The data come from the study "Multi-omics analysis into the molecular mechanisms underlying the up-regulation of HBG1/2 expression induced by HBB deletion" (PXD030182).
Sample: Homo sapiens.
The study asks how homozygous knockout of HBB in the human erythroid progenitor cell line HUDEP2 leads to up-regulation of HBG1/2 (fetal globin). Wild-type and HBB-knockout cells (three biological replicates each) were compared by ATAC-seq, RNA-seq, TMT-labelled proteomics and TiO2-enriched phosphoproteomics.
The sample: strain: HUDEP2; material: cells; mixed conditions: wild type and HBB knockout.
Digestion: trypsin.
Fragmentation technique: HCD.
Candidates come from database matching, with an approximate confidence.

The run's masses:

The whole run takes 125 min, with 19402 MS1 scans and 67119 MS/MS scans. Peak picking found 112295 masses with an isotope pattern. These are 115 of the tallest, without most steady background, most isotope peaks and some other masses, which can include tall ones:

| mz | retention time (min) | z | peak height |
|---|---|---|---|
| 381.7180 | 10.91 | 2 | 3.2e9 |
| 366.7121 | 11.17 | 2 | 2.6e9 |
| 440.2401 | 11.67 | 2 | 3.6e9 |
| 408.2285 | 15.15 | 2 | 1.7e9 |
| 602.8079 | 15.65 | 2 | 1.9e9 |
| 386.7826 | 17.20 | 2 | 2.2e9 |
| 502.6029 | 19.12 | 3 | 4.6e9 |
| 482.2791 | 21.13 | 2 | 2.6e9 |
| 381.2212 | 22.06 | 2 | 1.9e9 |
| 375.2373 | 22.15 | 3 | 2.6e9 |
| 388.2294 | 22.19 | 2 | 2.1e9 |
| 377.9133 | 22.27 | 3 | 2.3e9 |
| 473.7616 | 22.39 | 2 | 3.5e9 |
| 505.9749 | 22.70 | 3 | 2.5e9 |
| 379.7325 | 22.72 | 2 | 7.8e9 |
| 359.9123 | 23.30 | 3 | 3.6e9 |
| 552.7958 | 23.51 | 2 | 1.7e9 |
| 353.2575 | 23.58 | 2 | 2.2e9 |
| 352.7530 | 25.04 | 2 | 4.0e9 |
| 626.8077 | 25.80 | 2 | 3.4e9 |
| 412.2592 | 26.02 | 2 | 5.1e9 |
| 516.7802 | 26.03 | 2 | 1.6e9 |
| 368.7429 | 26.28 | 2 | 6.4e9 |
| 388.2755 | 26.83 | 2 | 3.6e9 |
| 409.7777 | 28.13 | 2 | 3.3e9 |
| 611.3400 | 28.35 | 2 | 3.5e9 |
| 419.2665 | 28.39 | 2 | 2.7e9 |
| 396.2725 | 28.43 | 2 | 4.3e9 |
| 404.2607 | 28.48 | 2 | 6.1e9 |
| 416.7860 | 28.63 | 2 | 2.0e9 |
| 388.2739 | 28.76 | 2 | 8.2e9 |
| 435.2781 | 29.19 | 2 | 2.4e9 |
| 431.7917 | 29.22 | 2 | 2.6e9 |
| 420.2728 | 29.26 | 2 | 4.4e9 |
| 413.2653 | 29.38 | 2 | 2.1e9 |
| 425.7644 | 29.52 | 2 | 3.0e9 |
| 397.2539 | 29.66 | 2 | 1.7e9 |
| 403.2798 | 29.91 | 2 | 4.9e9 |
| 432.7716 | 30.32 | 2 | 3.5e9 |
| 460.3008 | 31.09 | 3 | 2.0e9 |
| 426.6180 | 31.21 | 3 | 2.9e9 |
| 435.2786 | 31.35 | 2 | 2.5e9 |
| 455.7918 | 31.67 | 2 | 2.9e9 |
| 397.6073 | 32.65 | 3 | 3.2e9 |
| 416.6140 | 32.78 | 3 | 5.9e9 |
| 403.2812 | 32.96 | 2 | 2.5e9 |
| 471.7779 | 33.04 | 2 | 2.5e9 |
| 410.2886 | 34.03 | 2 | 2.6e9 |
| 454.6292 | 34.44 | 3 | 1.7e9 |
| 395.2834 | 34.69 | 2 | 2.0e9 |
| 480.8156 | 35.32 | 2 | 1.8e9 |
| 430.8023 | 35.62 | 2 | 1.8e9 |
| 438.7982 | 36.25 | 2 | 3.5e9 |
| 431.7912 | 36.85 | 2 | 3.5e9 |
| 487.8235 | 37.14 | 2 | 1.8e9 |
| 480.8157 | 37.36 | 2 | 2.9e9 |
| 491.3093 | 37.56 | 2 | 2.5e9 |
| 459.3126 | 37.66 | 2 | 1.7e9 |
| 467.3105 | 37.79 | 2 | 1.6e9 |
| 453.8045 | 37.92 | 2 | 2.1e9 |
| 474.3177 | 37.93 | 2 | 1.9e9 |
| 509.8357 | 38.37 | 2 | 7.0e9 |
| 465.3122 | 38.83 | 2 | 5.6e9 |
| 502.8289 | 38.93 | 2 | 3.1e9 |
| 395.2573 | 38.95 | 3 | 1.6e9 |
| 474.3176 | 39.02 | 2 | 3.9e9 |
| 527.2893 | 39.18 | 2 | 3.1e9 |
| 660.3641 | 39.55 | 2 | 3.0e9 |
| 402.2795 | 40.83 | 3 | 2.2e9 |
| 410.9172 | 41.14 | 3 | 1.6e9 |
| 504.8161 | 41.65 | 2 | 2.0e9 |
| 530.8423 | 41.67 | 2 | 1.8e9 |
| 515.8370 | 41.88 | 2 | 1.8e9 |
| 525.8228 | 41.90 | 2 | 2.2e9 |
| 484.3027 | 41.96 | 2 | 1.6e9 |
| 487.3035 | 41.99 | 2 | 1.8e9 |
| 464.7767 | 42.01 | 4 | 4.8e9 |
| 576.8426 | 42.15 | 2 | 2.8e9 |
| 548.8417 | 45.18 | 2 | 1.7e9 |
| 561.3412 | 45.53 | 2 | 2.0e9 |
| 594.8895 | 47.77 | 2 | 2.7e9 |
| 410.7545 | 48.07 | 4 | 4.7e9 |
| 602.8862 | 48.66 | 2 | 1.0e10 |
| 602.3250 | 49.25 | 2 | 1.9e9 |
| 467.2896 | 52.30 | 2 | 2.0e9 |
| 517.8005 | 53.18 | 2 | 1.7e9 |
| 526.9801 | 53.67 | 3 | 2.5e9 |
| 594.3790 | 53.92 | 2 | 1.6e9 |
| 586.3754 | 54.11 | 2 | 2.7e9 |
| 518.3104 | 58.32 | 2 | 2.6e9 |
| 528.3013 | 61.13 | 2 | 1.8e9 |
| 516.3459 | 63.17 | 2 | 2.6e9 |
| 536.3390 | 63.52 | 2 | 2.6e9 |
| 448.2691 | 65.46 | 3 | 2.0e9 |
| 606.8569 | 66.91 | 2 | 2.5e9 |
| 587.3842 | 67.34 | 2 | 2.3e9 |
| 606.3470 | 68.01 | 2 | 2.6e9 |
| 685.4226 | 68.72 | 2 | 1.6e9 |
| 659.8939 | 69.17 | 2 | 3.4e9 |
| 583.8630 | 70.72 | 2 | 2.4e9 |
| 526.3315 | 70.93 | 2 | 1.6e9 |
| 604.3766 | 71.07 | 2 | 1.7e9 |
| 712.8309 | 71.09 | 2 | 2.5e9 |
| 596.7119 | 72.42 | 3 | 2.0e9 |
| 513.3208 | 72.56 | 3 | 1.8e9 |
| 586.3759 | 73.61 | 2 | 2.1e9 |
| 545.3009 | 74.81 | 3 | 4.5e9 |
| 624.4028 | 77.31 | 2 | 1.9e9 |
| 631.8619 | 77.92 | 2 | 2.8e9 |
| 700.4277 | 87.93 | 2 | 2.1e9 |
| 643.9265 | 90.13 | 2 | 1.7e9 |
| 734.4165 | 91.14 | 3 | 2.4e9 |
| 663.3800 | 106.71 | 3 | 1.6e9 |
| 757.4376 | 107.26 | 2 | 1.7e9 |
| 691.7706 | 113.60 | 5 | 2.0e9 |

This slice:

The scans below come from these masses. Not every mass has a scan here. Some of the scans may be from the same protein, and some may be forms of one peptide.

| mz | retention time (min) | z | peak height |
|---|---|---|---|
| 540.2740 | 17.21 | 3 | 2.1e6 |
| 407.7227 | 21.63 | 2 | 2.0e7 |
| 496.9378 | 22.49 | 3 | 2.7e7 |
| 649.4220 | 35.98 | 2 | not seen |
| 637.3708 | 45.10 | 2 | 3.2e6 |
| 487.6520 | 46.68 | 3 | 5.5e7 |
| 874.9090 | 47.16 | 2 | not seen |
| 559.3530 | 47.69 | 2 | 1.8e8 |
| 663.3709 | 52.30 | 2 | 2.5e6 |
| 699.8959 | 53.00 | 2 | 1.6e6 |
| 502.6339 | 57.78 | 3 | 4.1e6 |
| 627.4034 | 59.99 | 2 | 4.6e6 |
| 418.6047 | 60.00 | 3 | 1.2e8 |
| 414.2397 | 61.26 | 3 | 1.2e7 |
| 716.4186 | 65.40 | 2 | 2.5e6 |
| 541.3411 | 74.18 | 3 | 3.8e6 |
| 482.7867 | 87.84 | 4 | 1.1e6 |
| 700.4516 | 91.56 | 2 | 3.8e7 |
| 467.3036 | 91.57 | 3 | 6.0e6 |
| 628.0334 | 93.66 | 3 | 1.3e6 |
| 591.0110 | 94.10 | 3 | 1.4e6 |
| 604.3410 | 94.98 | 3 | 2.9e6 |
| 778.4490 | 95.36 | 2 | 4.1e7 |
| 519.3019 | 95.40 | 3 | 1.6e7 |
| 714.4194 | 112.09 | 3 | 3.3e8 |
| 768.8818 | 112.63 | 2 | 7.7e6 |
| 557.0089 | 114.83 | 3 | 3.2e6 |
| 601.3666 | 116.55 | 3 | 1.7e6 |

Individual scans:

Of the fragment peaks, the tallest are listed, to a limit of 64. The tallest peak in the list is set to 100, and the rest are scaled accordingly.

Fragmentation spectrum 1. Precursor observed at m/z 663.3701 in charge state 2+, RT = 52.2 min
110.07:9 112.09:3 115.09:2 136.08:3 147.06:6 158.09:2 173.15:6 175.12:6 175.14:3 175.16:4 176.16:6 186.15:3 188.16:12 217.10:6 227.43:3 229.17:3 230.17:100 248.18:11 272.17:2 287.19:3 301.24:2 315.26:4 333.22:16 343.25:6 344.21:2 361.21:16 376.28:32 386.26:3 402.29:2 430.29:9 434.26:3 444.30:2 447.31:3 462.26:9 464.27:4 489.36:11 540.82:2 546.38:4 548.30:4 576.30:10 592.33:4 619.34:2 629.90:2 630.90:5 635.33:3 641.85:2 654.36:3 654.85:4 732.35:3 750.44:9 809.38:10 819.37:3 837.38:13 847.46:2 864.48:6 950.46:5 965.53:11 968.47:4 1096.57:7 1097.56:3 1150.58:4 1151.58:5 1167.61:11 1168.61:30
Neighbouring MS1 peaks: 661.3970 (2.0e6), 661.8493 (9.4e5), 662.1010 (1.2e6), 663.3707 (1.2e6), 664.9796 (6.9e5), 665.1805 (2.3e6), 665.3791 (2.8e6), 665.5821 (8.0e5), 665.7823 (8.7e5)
Ion assignments:
230.17 tag ion
376.28 y1
361.21 b1
333.22 a1
837.38 b5
965.53 y6
489.36 y2
576.30 b3
809.38 a5
462.26 b2
750.44 y4
864.48 y5
950.46 b6
548.30 a3
654.85 precursor-NH3 2+
434.26 a2
819.37 b5-H2O
654.36 precursor-H2O 2+
847.46 y5-NH3
Top candidate: [+229.1629]-MTNSC[+71.0371]LK[+229.1629] (0.90)

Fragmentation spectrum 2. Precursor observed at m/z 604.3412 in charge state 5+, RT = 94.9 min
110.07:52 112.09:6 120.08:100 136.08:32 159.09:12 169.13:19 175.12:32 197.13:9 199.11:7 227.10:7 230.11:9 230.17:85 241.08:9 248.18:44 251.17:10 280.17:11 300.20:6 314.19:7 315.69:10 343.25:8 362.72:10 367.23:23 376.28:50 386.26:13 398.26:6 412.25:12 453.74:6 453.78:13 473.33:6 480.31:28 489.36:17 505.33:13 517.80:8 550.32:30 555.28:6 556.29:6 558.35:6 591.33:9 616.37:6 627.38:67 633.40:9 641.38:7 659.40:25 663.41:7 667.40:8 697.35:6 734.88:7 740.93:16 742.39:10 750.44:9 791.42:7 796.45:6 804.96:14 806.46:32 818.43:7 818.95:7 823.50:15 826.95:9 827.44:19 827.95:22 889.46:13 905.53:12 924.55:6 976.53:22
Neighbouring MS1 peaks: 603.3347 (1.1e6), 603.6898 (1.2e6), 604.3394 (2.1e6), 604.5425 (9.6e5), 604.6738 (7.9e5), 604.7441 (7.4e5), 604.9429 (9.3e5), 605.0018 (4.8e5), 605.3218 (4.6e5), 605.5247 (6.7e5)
Ion assignments:
120.08 imm F
230.17 tag ion
627.38 b3
110.07 imm H
376.28 y1
550.32 y2
480.31 b2
367.23 b1
976.53 y6
169.13 internal PV-CO
740.93 y8 2+
823.50 b5
804.96 y9 2+
453.78 b6-H2O 2+
505.33 internal FK[+229.1629]
412.25 b5 2+
362.72 b4 2+
750.44 y4
197.13 internal PV
230.11 internal TQ
633.40 internal QFK[+229.1629]
591.33 b8 2+
667.40 y7 2+
517.80 b7-H2O 2+
663.41 y3
314.19 b3 2+
227.10 internal PE
199.11 internal PE-CO
555.28 internal PVTQE
924.55 b6
796.45 y9-NH3 2+
Top candidate: [+229.1629]-HLFPVTQEEVQFK[+229.1629]PESLC[+71.0371]K[+229.1629] (0.90)

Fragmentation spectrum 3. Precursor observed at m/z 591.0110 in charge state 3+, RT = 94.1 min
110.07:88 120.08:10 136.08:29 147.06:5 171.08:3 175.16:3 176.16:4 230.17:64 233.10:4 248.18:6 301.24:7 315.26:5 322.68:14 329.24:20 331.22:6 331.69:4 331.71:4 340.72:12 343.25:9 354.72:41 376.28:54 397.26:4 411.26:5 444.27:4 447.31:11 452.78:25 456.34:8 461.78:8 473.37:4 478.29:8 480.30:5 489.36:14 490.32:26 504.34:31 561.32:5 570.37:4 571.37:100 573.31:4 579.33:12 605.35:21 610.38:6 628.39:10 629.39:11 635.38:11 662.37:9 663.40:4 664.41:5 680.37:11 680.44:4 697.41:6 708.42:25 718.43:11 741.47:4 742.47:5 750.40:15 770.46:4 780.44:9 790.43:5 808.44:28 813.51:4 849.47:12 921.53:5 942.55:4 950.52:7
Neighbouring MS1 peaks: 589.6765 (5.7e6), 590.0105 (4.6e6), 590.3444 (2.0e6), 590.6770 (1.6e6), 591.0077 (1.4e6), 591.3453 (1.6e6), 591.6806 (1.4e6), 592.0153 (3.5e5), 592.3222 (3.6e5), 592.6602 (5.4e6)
Ion assignments:
571.37 b3
110.07 imm H
230.17 tag ion
376.28 y1
354.72 b4 2+
490.32 y2
708.42 b4
452.78 b6-H2O 2+
605.35 y3
849.47 y5
718.43 y4
343.25 b1
461.78 b6 2+
456.34 b2
950.52 y6
315.26 a1
411.26 b5 2+
233.10 internal TM
Top candidate: [TMT6plex]-ILDHLTMIDNK[TMT6plex] (0.99)

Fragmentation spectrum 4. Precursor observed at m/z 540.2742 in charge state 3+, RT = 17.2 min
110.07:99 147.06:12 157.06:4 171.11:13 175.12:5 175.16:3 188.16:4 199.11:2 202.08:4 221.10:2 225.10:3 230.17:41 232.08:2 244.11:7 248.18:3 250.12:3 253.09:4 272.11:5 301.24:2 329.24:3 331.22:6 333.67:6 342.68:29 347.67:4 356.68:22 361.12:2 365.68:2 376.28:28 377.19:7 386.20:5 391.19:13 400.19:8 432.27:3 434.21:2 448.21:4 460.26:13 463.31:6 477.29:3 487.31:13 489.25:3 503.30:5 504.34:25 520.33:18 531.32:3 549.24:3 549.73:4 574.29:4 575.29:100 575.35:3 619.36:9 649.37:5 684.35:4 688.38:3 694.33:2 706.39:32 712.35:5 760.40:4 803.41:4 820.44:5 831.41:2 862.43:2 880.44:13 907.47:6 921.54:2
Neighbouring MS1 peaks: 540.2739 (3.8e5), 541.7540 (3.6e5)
Ion assignments:
575.29 b3
110.07 imm H
230.17 tag ion
706.39 y4
376.28 y1
504.34 y2
356.68 b4 2+
460.26 b2
391.19 b5-H2O 2+
487.31 y2-NH3
619.36 y3
400.19 b5 2+
331.22 b1
907.47 y6
820.44 y5
712.35 b4
253.09 internal DH
549.73 b8-NH3 2+
202.08 internal SN
347.67 b4-H2O 2+
803.41 y5-NH3
448.21 b6-H2O 2+
684.35 a4
432.27 a2
225.10 internal HS
688.38 y4-H2O
549.24 b8-H2O 2+
694.33 b4-H2O
Top candidate: [TMT6plex]-TEDHSNSDQK[TMT6plex] (0.99)

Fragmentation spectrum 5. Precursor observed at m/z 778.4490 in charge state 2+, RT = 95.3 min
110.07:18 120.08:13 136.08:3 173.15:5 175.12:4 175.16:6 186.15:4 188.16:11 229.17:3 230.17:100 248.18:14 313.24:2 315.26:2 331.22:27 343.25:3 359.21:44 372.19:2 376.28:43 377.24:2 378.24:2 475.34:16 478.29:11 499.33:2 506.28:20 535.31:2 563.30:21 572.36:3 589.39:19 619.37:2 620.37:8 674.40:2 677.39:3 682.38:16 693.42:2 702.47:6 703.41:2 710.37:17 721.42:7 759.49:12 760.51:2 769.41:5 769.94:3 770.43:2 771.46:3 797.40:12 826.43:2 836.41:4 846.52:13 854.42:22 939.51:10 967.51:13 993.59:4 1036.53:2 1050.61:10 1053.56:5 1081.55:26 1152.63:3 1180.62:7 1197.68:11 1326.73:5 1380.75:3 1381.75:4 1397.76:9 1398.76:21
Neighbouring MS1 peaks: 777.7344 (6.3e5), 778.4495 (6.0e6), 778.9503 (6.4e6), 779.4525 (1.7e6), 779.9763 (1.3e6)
Ion assignments:
230.17 tag ion
359.21 b1
376.28 y1
331.22 a1
1081.55 b8
854.42 b6
563.30 b3
506.28 b2
589.39 y3
710.37 b4
475.34 y2
682.38 a4
967.51 b7
120.08 imm F
846.52 y6
759.49 y5
797.40 b5
478.29 a2
1197.68 y9
1050.61 y8
939.51 a7
1180.62 b9
702.47 y4
1053.56 a8
769.41 a5
993.59 y7
836.41 b6-H2O
572.36 y3-NH3
1152.63 a9
769.94 precursor-NH3 2+
372.19 internal SGLN
535.31 a3
826.43 a6
Top candidate: [TMT6plex]-EFGFSGLNVK[TMT6plex] (0.99)

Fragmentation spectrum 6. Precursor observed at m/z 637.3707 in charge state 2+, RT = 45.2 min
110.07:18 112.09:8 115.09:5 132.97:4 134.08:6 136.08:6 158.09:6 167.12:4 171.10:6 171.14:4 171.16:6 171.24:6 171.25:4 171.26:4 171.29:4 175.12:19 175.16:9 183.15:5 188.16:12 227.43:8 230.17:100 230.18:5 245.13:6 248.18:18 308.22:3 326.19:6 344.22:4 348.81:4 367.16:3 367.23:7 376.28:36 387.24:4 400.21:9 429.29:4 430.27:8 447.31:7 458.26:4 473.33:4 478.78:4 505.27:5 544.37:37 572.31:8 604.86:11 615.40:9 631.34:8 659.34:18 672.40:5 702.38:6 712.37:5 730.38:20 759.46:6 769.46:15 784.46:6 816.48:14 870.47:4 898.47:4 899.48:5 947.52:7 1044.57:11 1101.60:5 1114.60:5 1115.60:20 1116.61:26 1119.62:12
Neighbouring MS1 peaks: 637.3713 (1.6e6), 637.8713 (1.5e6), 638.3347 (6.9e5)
Ion assignments:
230.17 tag ion
544.37 y3
376.28 y1
730.38 b6
659.34 b5
816.48 y7
615.40 y4
572.31 b4
631.34 a5
430.27 a2
947.52 y8
447.31 y2
759.46 y6
712.37 b6-H2O
458.26 b2
898.47 b8
870.47 a8
Top candidate: [TMT6plex]-PMGGSAPAK[TMT6plex] (0.99)

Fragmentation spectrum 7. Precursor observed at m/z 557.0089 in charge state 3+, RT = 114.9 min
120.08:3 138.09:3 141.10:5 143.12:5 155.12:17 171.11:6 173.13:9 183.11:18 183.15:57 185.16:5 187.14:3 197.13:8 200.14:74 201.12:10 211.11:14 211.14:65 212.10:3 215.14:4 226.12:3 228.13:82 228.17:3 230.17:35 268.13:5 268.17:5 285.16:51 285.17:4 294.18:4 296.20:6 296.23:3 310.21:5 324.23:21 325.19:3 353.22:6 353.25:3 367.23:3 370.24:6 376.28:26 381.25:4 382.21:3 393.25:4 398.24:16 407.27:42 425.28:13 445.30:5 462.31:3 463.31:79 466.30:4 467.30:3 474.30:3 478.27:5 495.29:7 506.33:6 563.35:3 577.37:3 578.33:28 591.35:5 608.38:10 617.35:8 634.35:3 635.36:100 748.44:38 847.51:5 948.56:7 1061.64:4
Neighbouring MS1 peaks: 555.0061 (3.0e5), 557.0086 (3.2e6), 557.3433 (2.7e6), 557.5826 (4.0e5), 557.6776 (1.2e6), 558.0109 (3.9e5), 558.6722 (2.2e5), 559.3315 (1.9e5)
Ion assignments:
635.36 y4
228.13 b2
463.31 y2
200.14 a2
211.14 internal IP
183.15 internal IP-CO
285.16 b3
748.44 y5
230.17 tag ion
578.33 y3
376.28 y1
324.23 internal IPI
183.11 internal TV-H2O
398.24 b4
211.11 b2-NH3
425.28 internal PIIT
608.38 b6
201.12 internal TV
173.13 internal TV-CO
197.13 internal IT-H2O
617.35 y4-H2O
495.29 b5
948.56 y7
370.24 a4
171.11 internal LG
143.12 internal LG-CO
445.30 y2-H2O
268.13 b3-NH3
591.35 b6-NH3
268.17 internal GIP
847.51 y6
478.27 b5-NH3
1061.64 y8
381.25 internal LGIP
215.14 internal IT
467.30 a5
187.14 internal IT-CO
Top candidate: NLGIPIITVLGDSK[TMT6plex] (0.99)

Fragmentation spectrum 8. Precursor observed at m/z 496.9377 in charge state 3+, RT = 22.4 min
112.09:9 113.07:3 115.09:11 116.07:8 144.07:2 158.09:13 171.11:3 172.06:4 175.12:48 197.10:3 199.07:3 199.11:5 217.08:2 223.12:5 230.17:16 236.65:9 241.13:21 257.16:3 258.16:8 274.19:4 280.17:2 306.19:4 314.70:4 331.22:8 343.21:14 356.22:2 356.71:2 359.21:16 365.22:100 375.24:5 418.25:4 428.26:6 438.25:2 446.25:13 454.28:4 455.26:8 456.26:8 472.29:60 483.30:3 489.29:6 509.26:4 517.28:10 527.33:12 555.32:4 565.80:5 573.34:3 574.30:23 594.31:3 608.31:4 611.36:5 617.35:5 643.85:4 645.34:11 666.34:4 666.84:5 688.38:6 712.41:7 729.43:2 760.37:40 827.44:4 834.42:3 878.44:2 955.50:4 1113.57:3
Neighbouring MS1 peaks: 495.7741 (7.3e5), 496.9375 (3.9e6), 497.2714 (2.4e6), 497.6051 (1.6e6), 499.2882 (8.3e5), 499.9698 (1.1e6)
Ion assignments:
365.22 y6 2+
472.29 y4
175.12 y1
760.37 b6
574.30 b4
230.17 tag ion
359.21 b1
446.25 b2
158.09 y1-NH3
645.34 b5
517.28 b3
112.09 imm R-NH3
236.65 y4 2+
331.22 a1
258.16 internal TR
456.26 internal TRPT
455.26 y4-NH3
712.41 y6-NH3
489.29 a3
565.80 y11 2+
617.35 a5
199.11 internal PT
611.36 y5-NH3
375.24 y3
827.44 y7-NH3
955.50 y9-NH3
418.25 a2
608.31 b10 2+
274.19 y2
509.26 b8 2+
454.28 y4-H2O
314.70 y5 2+
306.19 y5-NH3 2+
171.11 internal PT-CO
257.16 y2-NH3
1113.57 y11-NH3
199.07 internal DT-H2O
729.43 y6
217.08 internal DT
356.22 y6-H2O 2+
356.71 y6-NH3 2+
Top candidate: [TMT6plex]-ESAGADTRPTVR (0.99)

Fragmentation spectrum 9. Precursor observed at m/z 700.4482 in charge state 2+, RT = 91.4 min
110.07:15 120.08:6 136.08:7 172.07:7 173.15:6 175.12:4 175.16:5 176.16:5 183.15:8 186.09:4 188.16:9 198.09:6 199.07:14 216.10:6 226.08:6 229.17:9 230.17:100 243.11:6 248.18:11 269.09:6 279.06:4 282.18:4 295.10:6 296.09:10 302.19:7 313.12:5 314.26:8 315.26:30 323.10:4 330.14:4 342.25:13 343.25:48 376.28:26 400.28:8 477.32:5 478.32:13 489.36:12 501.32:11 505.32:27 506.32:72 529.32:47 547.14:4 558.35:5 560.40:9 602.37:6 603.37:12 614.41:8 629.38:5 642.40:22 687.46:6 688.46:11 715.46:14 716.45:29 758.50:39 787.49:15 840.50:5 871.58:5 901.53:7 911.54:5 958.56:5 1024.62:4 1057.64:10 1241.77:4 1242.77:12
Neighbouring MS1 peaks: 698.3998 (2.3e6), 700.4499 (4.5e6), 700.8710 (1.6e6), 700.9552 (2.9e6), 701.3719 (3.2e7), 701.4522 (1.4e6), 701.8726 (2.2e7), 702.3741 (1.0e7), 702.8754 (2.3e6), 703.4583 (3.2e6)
Ion assignments:
230.17 tag ion
343.25 b1
529.32 b3
758.50 y5
315.26 a1
376.28 y1
642.40 b4
489.36 y2
501.32 a3
1057.64 y8
560.40 y3
614.41 a4
400.28 b2
871.58 y6
840.50 b6
911.54 b7
1024.62 b8
Top candidate: [TMT6plex]-IGELPTALK[TMT6plex] (0.99)

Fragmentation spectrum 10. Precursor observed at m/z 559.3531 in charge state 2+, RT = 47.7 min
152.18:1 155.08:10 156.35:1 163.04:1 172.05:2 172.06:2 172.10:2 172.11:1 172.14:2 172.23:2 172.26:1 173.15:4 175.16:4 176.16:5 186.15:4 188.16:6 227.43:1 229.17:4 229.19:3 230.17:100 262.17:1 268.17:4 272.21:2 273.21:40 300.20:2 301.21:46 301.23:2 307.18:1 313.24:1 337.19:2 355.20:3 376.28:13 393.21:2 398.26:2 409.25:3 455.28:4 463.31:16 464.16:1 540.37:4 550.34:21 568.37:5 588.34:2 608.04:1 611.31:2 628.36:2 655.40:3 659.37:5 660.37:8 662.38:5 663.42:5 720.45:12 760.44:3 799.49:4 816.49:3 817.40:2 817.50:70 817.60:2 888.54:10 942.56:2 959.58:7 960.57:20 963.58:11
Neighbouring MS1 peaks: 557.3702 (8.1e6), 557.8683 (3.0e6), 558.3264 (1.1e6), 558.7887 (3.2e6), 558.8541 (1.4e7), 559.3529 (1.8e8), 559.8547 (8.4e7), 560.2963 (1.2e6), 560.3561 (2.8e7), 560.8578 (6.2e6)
Ion assignments:
230.17 tag ion
817.50 y6
301.21 b1
273.21 a1
550.34 y3
463.31 y2
376.28 y1
720.45 y5
155.08 internal PG
663.42 y4
568.37 b4
455.28 b3
268.17 internal PGL
540.37 a4
799.49 y6-H2O
409.25 y6 2+
655.40 b5
355.20 internal PGLS
398.26 b2
Top candidate: [TMT6plex]-APGLSSK[TMT6plex] (0.99)

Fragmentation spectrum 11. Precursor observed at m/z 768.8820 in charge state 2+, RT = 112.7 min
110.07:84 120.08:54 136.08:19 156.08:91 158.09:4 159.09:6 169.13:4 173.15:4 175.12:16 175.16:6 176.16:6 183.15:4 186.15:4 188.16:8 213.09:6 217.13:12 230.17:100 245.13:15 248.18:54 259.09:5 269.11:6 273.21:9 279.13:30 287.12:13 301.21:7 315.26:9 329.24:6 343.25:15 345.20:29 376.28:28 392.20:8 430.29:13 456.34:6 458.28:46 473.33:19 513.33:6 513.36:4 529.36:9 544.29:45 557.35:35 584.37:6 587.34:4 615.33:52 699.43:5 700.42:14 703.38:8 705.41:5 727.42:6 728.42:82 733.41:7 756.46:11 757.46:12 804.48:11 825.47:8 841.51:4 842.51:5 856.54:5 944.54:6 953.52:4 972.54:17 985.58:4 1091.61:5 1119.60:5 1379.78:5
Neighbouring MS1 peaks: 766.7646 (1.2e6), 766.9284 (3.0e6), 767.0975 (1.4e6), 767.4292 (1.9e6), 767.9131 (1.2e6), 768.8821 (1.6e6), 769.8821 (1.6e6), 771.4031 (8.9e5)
Ion assignments:
230.17 tag ion
156.08 y1
110.07 imm H
728.42 b5
120.08 imm F
615.33 b4
544.29 b3
972.54 b7
245.13 internal PF
700.42 a5
287.12 y2
217.13 internal PF-CO
273.21 a1
392.20 internal PFF
825.47 b6
301.21 b1
944.54 a7
269.11 y2-H2O
1119.60 b8
1091.61 a8
587.34 a4
Top candidate: [TMT6plex]-AQDALPFFMMH (0.99)

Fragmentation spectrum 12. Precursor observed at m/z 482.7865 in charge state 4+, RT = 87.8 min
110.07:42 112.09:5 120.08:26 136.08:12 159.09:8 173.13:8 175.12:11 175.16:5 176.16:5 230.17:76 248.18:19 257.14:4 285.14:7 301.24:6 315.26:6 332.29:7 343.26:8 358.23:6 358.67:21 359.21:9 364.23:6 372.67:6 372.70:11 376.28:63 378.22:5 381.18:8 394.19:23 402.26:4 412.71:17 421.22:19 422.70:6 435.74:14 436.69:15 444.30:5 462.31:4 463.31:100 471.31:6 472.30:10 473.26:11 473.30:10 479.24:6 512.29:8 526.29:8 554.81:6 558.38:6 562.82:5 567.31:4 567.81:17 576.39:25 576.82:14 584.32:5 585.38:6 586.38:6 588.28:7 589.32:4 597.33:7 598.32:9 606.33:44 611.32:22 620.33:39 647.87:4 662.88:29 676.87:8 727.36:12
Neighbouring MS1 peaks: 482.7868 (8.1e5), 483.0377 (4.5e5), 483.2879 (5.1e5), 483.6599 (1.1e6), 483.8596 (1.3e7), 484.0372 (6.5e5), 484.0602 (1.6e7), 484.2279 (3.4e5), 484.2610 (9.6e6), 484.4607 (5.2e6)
Ion assignments:
463.31 y2
230.17 tag ion
376.28 y1
620.33 b9 2+
576.39 y3
611.32 b9-H2O 2+
421.22 b5 2+
412.71 b5-NH3 2+
567.81 b8-H2O 2+
576.82 b8 2+
727.36 b4-NH3
473.26 b2
372.70 b4 2+
526.29 b7 2+
676.87 b10 2+
588.28 b3
358.23 b1
558.38 y3-H2O
112.09 imm R-NH3
Top candidate: [TMT6plex]-QDDRPPLTSLLSK[TMT6plex] (0.99)

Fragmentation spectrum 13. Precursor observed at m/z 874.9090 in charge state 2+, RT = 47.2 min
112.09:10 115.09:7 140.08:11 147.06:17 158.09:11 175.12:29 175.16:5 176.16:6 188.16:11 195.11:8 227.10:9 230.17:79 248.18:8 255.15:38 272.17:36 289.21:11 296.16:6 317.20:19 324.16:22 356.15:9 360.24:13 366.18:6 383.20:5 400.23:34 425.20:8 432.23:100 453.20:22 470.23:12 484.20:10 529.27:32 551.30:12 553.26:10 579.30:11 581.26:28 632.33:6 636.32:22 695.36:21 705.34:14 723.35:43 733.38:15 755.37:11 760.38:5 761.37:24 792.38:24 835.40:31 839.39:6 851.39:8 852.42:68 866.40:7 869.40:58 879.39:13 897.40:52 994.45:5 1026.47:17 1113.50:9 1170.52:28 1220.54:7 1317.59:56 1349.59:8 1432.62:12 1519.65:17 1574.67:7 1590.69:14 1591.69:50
Ion assignments:
432.23 b2
230.17 tag ion
852.42 y7
869.40 a6
1317.59 y11
897.40 b6
723.35 b5
255.15 y2-NH3
272.17 y2
400.23 y3
529.27 y4
835.40 y7-NH3
175.12 y1
581.26 internal PPEEQ
1170.52 y10
453.20 internal PPEE
636.32 b4
324.16 internal PPE
695.36 a5
317.20 b1
1026.47 y8
705.34 b5-H2O
879.39 b6-H2O
551.30 a3
1432.62 y12
289.21 a1
158.09 y1-NH3
579.30 b3
755.37 y6
484.20 internal PEEQ
112.09 imm R-NH3
1113.50 y9
227.10 internal PE
356.15 internal PEE
1349.59 b10
195.11 internal PP
1220.54 b9
866.40 precursor-NH3 2+
383.20 y3-NH3
994.45 b7
Top candidate: [+229.1629]-SDFGSC[+71.0371]PPEEQPR (0.90)

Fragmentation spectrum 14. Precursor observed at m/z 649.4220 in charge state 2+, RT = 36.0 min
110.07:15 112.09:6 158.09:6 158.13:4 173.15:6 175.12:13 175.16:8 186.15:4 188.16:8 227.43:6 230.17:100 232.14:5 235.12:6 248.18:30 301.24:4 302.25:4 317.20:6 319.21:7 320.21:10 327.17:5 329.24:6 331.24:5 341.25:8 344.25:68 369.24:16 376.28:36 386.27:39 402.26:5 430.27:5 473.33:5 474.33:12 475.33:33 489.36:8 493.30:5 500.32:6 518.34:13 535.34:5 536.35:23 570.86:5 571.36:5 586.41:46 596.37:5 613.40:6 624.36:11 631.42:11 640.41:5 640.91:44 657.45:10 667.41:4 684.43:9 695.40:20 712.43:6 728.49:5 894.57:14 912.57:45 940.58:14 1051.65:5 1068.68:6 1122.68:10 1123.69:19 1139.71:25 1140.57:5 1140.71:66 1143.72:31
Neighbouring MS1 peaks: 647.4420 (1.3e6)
Ion assignments:
230.17 tag ion
586.41 y3
912.57 y7
640.91 precursor-NH3 2+
386.27 b1
376.28 y1
695.40 b5-NH3
624.36 b4-NH3
657.45 y4
684.43 a5
489.36 y2
712.43 b5
112.09 imm R-NH3
640.41 precursor-H2O 2+
327.17 internal PSAA
728.49 y5
Top candidate: [TMT6plex]-RPSAAPIK[TMT6plex] (0.99)

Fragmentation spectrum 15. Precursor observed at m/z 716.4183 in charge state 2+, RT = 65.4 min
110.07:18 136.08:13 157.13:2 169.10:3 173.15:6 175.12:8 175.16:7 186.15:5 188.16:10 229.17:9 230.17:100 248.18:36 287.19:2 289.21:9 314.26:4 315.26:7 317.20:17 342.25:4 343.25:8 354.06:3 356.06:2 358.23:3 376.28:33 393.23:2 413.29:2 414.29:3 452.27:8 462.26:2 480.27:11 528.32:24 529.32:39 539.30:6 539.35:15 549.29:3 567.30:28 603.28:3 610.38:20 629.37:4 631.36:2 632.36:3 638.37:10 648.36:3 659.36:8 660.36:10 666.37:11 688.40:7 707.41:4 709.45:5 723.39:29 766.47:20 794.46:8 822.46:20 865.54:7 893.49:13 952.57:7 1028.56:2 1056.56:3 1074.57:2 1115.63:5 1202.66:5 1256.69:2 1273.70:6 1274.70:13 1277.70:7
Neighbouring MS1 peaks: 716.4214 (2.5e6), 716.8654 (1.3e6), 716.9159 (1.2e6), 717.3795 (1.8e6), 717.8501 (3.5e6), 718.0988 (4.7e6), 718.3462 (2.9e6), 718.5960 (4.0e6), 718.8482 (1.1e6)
Ion assignments:
230.17 tag ion
376.28 y1
723.39 b5
567.30 b3
822.46 b6
766.47 y5
610.38 y3
317.20 b1
539.35 y2
893.49 b7
136.08 imm Y
480.27 b2
666.37 b4
638.37 a4
289.21 a1
452.27 a2
794.46 a6
952.57 y7
865.54 y6
539.30 a3
709.45 y4
1115.63 y8
707.41 precursor-H2O 2+
549.29 b3-H2O
1056.56 b8
648.36 b4-H2O
462.26 b2-H2O
1028.56 a8
Top candidate: [TMT6plex]-SYSVGVAYK[TMT6plex] (0.99)

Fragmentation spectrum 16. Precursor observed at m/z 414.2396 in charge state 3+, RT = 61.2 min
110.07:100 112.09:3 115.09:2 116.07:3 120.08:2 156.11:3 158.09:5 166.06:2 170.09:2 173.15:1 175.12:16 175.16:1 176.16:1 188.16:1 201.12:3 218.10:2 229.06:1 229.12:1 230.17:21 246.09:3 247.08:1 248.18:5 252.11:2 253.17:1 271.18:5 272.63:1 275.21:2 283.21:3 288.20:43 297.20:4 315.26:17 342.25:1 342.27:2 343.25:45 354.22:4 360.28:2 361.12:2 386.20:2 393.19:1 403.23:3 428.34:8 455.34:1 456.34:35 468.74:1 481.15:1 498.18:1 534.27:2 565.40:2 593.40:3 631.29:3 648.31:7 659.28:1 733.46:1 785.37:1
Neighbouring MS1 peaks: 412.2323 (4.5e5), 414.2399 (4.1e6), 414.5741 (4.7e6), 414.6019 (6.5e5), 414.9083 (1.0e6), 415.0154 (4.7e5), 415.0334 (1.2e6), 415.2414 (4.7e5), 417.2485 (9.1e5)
Ion assignments:
110.07 imm H
343.25 b1
288.20 y2
456.34 b2
230.17 tag ion
315.26 a1
175.12 y1
428.34 a2
648.31 y5
271.18 y2-NH3
158.09 y1-NH3
354.22 b4 2+
297.20 b3 2+
631.29 y5-NH3
403.23 y3
593.40 b3
201.12 internal DL-CO
112.09 imm R-NH3
246.09 internal NM
534.27 y4
361.12 internal NMD
252.11 internal HN
218.10 internal NM-CO
386.20 y3-NH3
565.40 a3
247.08 internal MD
393.19 y6 2+
785.37 y6
468.74 b6-NH3 2+
498.18 internal HNMD
229.12 internal DL
Top candidate: [TMT6plex]-LIHNMDLR (0.99)

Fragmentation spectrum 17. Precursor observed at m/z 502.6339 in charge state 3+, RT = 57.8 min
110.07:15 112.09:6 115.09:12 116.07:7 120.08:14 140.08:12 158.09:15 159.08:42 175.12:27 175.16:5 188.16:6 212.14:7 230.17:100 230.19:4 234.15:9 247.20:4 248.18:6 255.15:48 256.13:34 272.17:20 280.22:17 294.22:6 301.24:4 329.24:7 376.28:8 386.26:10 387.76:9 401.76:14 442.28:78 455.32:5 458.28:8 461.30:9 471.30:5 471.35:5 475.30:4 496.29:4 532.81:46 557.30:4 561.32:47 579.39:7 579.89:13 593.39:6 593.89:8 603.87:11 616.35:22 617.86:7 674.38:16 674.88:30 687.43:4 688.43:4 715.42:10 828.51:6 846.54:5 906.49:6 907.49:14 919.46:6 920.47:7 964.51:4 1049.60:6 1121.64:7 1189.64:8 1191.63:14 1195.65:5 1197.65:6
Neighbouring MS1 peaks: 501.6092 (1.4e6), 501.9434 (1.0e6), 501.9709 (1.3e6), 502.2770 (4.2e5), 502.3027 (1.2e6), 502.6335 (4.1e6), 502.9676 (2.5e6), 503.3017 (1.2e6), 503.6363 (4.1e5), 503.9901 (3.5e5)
Ion assignments:
230.17 tag ion
442.28 y4
255.15 y2-NH3
561.32 b6 2+
532.81 b5 2+
175.12 y1
272.17 y2
158.09 y1-NH3
120.08 imm F
401.76 b3 2+
920.47 y8 isotope
617.86 b7 2+
1121.64 b6
294.22 b1 2+
112.09 imm R-NH3
919.46 y8
557.30 y5
475.30 b4 2+
Top candidate: [TMT6plex]-K[TMT6plex]TNFDGLPR (0.99)

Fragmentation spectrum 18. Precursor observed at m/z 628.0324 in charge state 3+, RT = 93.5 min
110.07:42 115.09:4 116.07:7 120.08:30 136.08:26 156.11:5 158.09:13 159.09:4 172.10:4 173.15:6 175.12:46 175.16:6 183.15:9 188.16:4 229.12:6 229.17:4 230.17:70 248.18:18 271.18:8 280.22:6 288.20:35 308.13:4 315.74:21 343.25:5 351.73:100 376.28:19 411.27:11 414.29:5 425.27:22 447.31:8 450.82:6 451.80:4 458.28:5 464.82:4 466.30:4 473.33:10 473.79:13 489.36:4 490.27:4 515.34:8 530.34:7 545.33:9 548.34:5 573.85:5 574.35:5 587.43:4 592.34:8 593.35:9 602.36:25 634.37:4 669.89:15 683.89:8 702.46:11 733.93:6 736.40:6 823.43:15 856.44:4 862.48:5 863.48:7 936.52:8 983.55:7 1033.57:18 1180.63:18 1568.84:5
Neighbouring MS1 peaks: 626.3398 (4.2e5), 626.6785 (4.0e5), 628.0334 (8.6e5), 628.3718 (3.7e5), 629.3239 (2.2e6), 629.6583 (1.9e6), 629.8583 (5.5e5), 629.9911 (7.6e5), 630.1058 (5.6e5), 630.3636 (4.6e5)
Ion assignments:
351.73 b2 2+
230.17 tag ion
175.12 y1
288.20 y2
120.08 imm F
136.08 imm Y
602.36 b7 2+
425.27 b3 2+
1033.57 y9
1180.63 y10
823.43 y7
473.79 b4 2+
158.09 y1-NH3
702.46 b2
593.35 b7-H2O 2+
936.52 y8
683.89 b8 2+
271.18 y2-NH3
530.34 b5 2+
736.40 y6
229.12 internal VE
574.35 b6 2+ isotope
573.85 b6 2+
308.13 internal SGY
587.43 b1
Top candidate: [TMT6plex]-K[TMT6plex]DFPLSGYVELR (0.99)

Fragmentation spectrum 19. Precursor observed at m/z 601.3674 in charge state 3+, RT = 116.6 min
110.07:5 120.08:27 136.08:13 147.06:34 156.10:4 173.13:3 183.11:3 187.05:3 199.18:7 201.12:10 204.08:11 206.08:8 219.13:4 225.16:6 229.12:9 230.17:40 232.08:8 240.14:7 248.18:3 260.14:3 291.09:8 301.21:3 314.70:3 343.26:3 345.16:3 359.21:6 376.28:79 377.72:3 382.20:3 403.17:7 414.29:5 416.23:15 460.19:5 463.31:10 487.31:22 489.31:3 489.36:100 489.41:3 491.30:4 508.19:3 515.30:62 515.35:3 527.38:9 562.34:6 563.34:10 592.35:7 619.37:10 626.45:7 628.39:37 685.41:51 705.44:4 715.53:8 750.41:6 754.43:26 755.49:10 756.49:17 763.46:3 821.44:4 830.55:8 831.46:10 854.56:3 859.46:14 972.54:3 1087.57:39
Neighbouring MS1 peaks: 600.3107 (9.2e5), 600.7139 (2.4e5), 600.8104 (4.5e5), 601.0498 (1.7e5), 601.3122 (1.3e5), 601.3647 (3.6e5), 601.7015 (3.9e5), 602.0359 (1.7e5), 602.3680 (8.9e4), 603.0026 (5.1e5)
Ion assignments:
489.36 y2
376.28 y1
515.30 b3
685.41 b5
230.17 tag ion
1087.57 b8
628.39 b4
487.31 a3
416.23 b2
859.46 b6
204.08 internal GC[+71.0371]-CO
831.46 a6
201.12 internal LD-CO
229.12 internal LD
830.55 y5
232.08 internal GC[+71.0371]
715.53 y4
403.17 internal C[+71.0371]LD
359.21 b1
460.19 internal GC[+71.0371]LD
345.16 internal IGC[+71.0371]
972.54 b7
Top candidate: [+229.1629]-EGVIGC[+71.0371]LDLILK[+229.1629] (0.90)
Further peaks fit a co-eluting peptide: [TMT6plex]-ALLVEVQLLESK[TMT6plex], 3+, precursor 600.71. Ions: b2 414.29, y2 463.31, b3 527.38, y3 592.35, b4 626.45, y4 705.44, b5 755.49, b6 854.56

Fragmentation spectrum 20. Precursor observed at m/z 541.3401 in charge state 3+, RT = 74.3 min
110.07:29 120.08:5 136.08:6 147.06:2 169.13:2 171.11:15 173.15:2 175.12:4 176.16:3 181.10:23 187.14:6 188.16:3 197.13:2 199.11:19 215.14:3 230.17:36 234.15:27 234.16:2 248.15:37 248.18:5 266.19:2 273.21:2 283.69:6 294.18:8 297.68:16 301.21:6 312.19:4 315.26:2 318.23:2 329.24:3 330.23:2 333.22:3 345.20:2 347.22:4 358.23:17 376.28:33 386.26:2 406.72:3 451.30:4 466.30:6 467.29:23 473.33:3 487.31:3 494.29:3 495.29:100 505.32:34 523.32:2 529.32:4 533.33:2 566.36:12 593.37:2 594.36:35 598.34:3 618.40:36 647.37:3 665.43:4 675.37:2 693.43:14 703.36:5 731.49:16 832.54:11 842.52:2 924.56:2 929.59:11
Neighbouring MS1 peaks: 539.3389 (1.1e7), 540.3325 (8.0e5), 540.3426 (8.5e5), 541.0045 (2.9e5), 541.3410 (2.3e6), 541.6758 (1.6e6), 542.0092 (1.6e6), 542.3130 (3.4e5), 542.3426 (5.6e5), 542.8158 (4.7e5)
Ion assignments:
495.29 b3
248.15 b3 2+
618.40 y3
230.17 tag ion
594.36 b4
505.32 y2
376.28 y1
110.07 imm H
181.10 internal PT-H2O
467.29 a3
199.11 internal PT
358.23 b2
297.68 b4 2+
731.49 y4
171.11 internal PT-CO
693.43 b5
566.36 a4
929.59 y6
832.54 y5
294.18 internal PTI-H2O
301.21 b1
187.14 internal TI-CO
312.19 internal PTI
665.43 a5
347.22 b5 2+
487.31 y2-H2O
215.14 internal TI
169.13 internal VP-CO
197.13 internal VP
330.23 a2
273.21 a1
Top candidate: [TMT6plex]-AGHVVPTILEK[TMT6plex] (0.99)

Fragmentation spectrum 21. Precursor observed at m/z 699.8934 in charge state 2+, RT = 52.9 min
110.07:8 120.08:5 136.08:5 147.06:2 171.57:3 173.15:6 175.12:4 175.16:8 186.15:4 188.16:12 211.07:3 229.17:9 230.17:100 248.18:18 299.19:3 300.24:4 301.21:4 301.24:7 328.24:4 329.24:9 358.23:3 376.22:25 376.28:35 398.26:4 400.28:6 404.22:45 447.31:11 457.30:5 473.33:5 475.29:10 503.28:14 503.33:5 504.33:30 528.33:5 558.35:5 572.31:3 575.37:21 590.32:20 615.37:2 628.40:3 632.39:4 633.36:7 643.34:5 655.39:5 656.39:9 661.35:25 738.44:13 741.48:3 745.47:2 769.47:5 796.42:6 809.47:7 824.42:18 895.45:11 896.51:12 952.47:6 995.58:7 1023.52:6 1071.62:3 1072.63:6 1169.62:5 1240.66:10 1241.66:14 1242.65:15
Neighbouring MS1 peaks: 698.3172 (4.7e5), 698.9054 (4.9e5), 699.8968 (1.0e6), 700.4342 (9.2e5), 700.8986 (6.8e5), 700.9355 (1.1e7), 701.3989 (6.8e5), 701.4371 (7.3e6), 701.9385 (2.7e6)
Ion assignments:
230.17 tag ion
404.22 b1
376.28 y1
504.33 y3
661.35 b4
376.22 a1
575.37 y4
590.32 b3
824.42 b5
503.28 b2
738.44 y5
896.51 y7
895.45 b6
447.31 y2
475.29 a2
995.58 y8
809.47 y6
633.36 a4
952.47 b7
1023.52 b8
796.42 a5
643.34 b4-H2O
136.08 imm Y
558.35 y4-NH3
572.31 b3-H2O
Top candidate: [+229.1629]-C[+71.0371]VSAYAGAK[+229.1629] (0.90)

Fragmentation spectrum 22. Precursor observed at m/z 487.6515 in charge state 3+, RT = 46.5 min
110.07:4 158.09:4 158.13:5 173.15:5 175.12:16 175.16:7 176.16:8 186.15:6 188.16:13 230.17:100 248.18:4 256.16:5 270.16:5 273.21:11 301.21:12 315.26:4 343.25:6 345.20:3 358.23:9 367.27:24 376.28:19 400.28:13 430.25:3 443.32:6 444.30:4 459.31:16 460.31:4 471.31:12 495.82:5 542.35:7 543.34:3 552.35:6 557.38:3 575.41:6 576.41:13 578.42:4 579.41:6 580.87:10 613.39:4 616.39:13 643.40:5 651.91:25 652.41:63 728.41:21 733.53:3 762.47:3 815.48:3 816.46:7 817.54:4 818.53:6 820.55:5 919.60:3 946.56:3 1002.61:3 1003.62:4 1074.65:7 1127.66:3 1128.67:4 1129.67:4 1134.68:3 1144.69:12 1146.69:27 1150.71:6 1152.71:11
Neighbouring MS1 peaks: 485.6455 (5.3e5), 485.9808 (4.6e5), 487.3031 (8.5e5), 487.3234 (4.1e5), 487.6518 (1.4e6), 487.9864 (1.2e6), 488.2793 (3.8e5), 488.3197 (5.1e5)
Ion assignments:
230.17 tag ion
367.27 y2 2+
728.41 b6
376.28 y1
301.21 b1
471.31 b3
273.21 a1
580.87 y7 2+
358.23 b2
542.35 b4
443.32 a3
256.16 internal LAA
495.82 y5 2+
613.39 b5
460.31 y4 2+
543.34 b7 2+
733.53 y2
919.60 y4
Top candidate: [TMT6plex]-AGLAADK[TMT6plex]K[TMT6plex] (0.99)

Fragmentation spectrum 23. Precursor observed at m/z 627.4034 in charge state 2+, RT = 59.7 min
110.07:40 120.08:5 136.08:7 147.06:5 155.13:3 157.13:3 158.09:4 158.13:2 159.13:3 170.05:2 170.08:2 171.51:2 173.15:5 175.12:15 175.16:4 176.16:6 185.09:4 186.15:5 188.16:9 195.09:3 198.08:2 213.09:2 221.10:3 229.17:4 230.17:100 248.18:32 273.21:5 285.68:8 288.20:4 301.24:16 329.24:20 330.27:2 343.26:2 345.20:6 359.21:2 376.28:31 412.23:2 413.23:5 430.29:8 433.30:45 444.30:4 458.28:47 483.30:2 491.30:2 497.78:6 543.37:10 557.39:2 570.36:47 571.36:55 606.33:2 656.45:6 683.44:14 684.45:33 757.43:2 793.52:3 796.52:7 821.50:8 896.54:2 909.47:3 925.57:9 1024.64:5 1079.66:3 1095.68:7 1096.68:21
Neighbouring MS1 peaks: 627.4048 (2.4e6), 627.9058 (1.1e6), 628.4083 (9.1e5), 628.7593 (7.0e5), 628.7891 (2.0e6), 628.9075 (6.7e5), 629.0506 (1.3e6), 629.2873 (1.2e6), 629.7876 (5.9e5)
Ion assignments:
230.17 tag ion
571.36 b3
458.28 b2
570.36 y3
433.30 y2
110.07 imm H
684.45 b4
376.28 y1
329.24 b1
301.24 a1
683.44 y4
543.37 a3
925.57 y6
821.50 b5
430.29 a2
796.52 y5
656.45 a4
793.52 a5
195.09 internal HG
Top candidate: [TMT6plex]-VELIHGK[TMT6plex] (0.99)

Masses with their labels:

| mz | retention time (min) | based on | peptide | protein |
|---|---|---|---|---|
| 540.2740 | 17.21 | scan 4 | [TMT6plex]-TEDHSNSDQK[TMT6plex] | LIPE |
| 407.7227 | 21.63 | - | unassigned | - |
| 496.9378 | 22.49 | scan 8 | [TMT6plex]-ESAGADTRPTVR | NDUFS3 |
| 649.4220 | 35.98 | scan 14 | [TMT6plex]-RPSAAPIK[TMT6plex] | CKAP5 |
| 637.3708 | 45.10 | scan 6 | [TMT6plex]-PMGGSAPAK[TMT6plex] | CKAP5 |
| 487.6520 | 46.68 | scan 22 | [TMT6plex]-AGLAADK[TMT6plex]K[TMT6plex] | CKAP5 |
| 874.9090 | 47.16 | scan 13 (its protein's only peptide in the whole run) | [+229.1629]-SDFGSC[+71.0371]PPEEQPR | OVCA2 (rests on one peptide) |
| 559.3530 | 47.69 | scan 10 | [TMT6plex]-APGLSSK[TMT6plex] | CKAP5 |
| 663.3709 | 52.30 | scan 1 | [+229.1629]-MTNSC[+71.0371]LK[+229.1629] | SLFN14 |
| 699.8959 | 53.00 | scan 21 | [+229.1629]-C[+71.0371]VSAYAGAK[+229.1629] | LIPE |
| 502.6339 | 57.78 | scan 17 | [TMT6plex]-K[TMT6plex]TNFDGLPR | FSD1L |
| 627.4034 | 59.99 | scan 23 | [TMT6plex]-VELIHGK[TMT6plex] | CKAP5 |
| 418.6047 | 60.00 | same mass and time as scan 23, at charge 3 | [TMT6plex]-VELIHGK[TMT6plex] | CKAP5 |
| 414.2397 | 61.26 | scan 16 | [TMT6plex]-LIHNMDLR | LIPE |
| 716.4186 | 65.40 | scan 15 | [TMT6plex]-SYSVGVAYK[TMT6plex] | FSD1L |
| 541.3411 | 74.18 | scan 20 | [TMT6plex]-AGHVVPTILEK[TMT6plex] | CKAP5 |
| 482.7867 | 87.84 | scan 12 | [TMT6plex]-QDDRPPLTSLLSK[TMT6plex] | CKAP5 |
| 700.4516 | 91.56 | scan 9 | [TMT6plex]-IGELPTALK[TMT6plex] | CKAP5 |
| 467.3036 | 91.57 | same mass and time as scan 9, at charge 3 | [TMT6plex]-IGELPTALK[TMT6plex] | CKAP5 |
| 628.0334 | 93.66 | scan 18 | [TMT6plex]-K[TMT6plex]DFPLSGYVELR | NDUFS3 |
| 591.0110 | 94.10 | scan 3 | [TMT6plex]-ILDHLTMIDNK[TMT6plex] | CKAP5 |
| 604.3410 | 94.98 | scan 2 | [+229.1629]-HLFPVTQEEVQFK[+229.1629]PESLC[+71.0371]K[+229.1629] | SLFN14 |
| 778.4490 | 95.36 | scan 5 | [TMT6plex]-EFGFSGLNVK[TMT6plex] | CKAP5 |
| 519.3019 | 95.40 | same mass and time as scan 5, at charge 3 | [TMT6plex]-EFGFSGLNVK[TMT6plex] | CKAP5 |
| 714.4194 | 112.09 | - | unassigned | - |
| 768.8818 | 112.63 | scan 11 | [TMT6plex]-AQDALPFFMMH | CKAP5 |
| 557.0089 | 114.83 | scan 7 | NLGIPIITVLGDSK[TMT6plex] | CKAP5 |
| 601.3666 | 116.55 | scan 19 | [+229.1629]-EGVIGC[+71.0371]LDLILK[+229.1629] | CKAP5 |

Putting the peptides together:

- Scans 1 and 2: 2 peptides of Protein SLFN14 (SLFN14, P0C7P3). These scans cover residues 32-38 and 393-411 of its 912 residues.
- Scans 3, 5, 6, 7, 9, 10, 11, 12, 14, 19, 20, 22 and 23: 13 peptides of Cytoskeleton-associated protein 5 (CKAP5, Q14008). These scans cover residues 359-369, 497-503, 505-512, 745-754, 898-906, 941-954, 1038-1048, 1094-1102, 1129-1135, 1236-1247, 1426-1433, 1775-1785 and 1953-1965 of its 2032 residues.
- Scans 4, 16 and 21: 3 peptides of Hormone-sensitive lipase (LIPE, Q05469). These scans cover residues 298-305 and 783-801 of its 1076 residues.
- Scans 8 and 18: 2 peptides of NADH dehydrogenase [ubiquinone] iron-sulfur protein 3, mitochondrial (NDUFS3, O75489). These scans cover residues 37-48 and 200-211 of its 264 residues.
- Scans 15 and 17: 2 peptides of FSD1-like protein (FSD1L, Q9BXM9). These scans cover residues 236-244 and 397-405 of its 530 residues.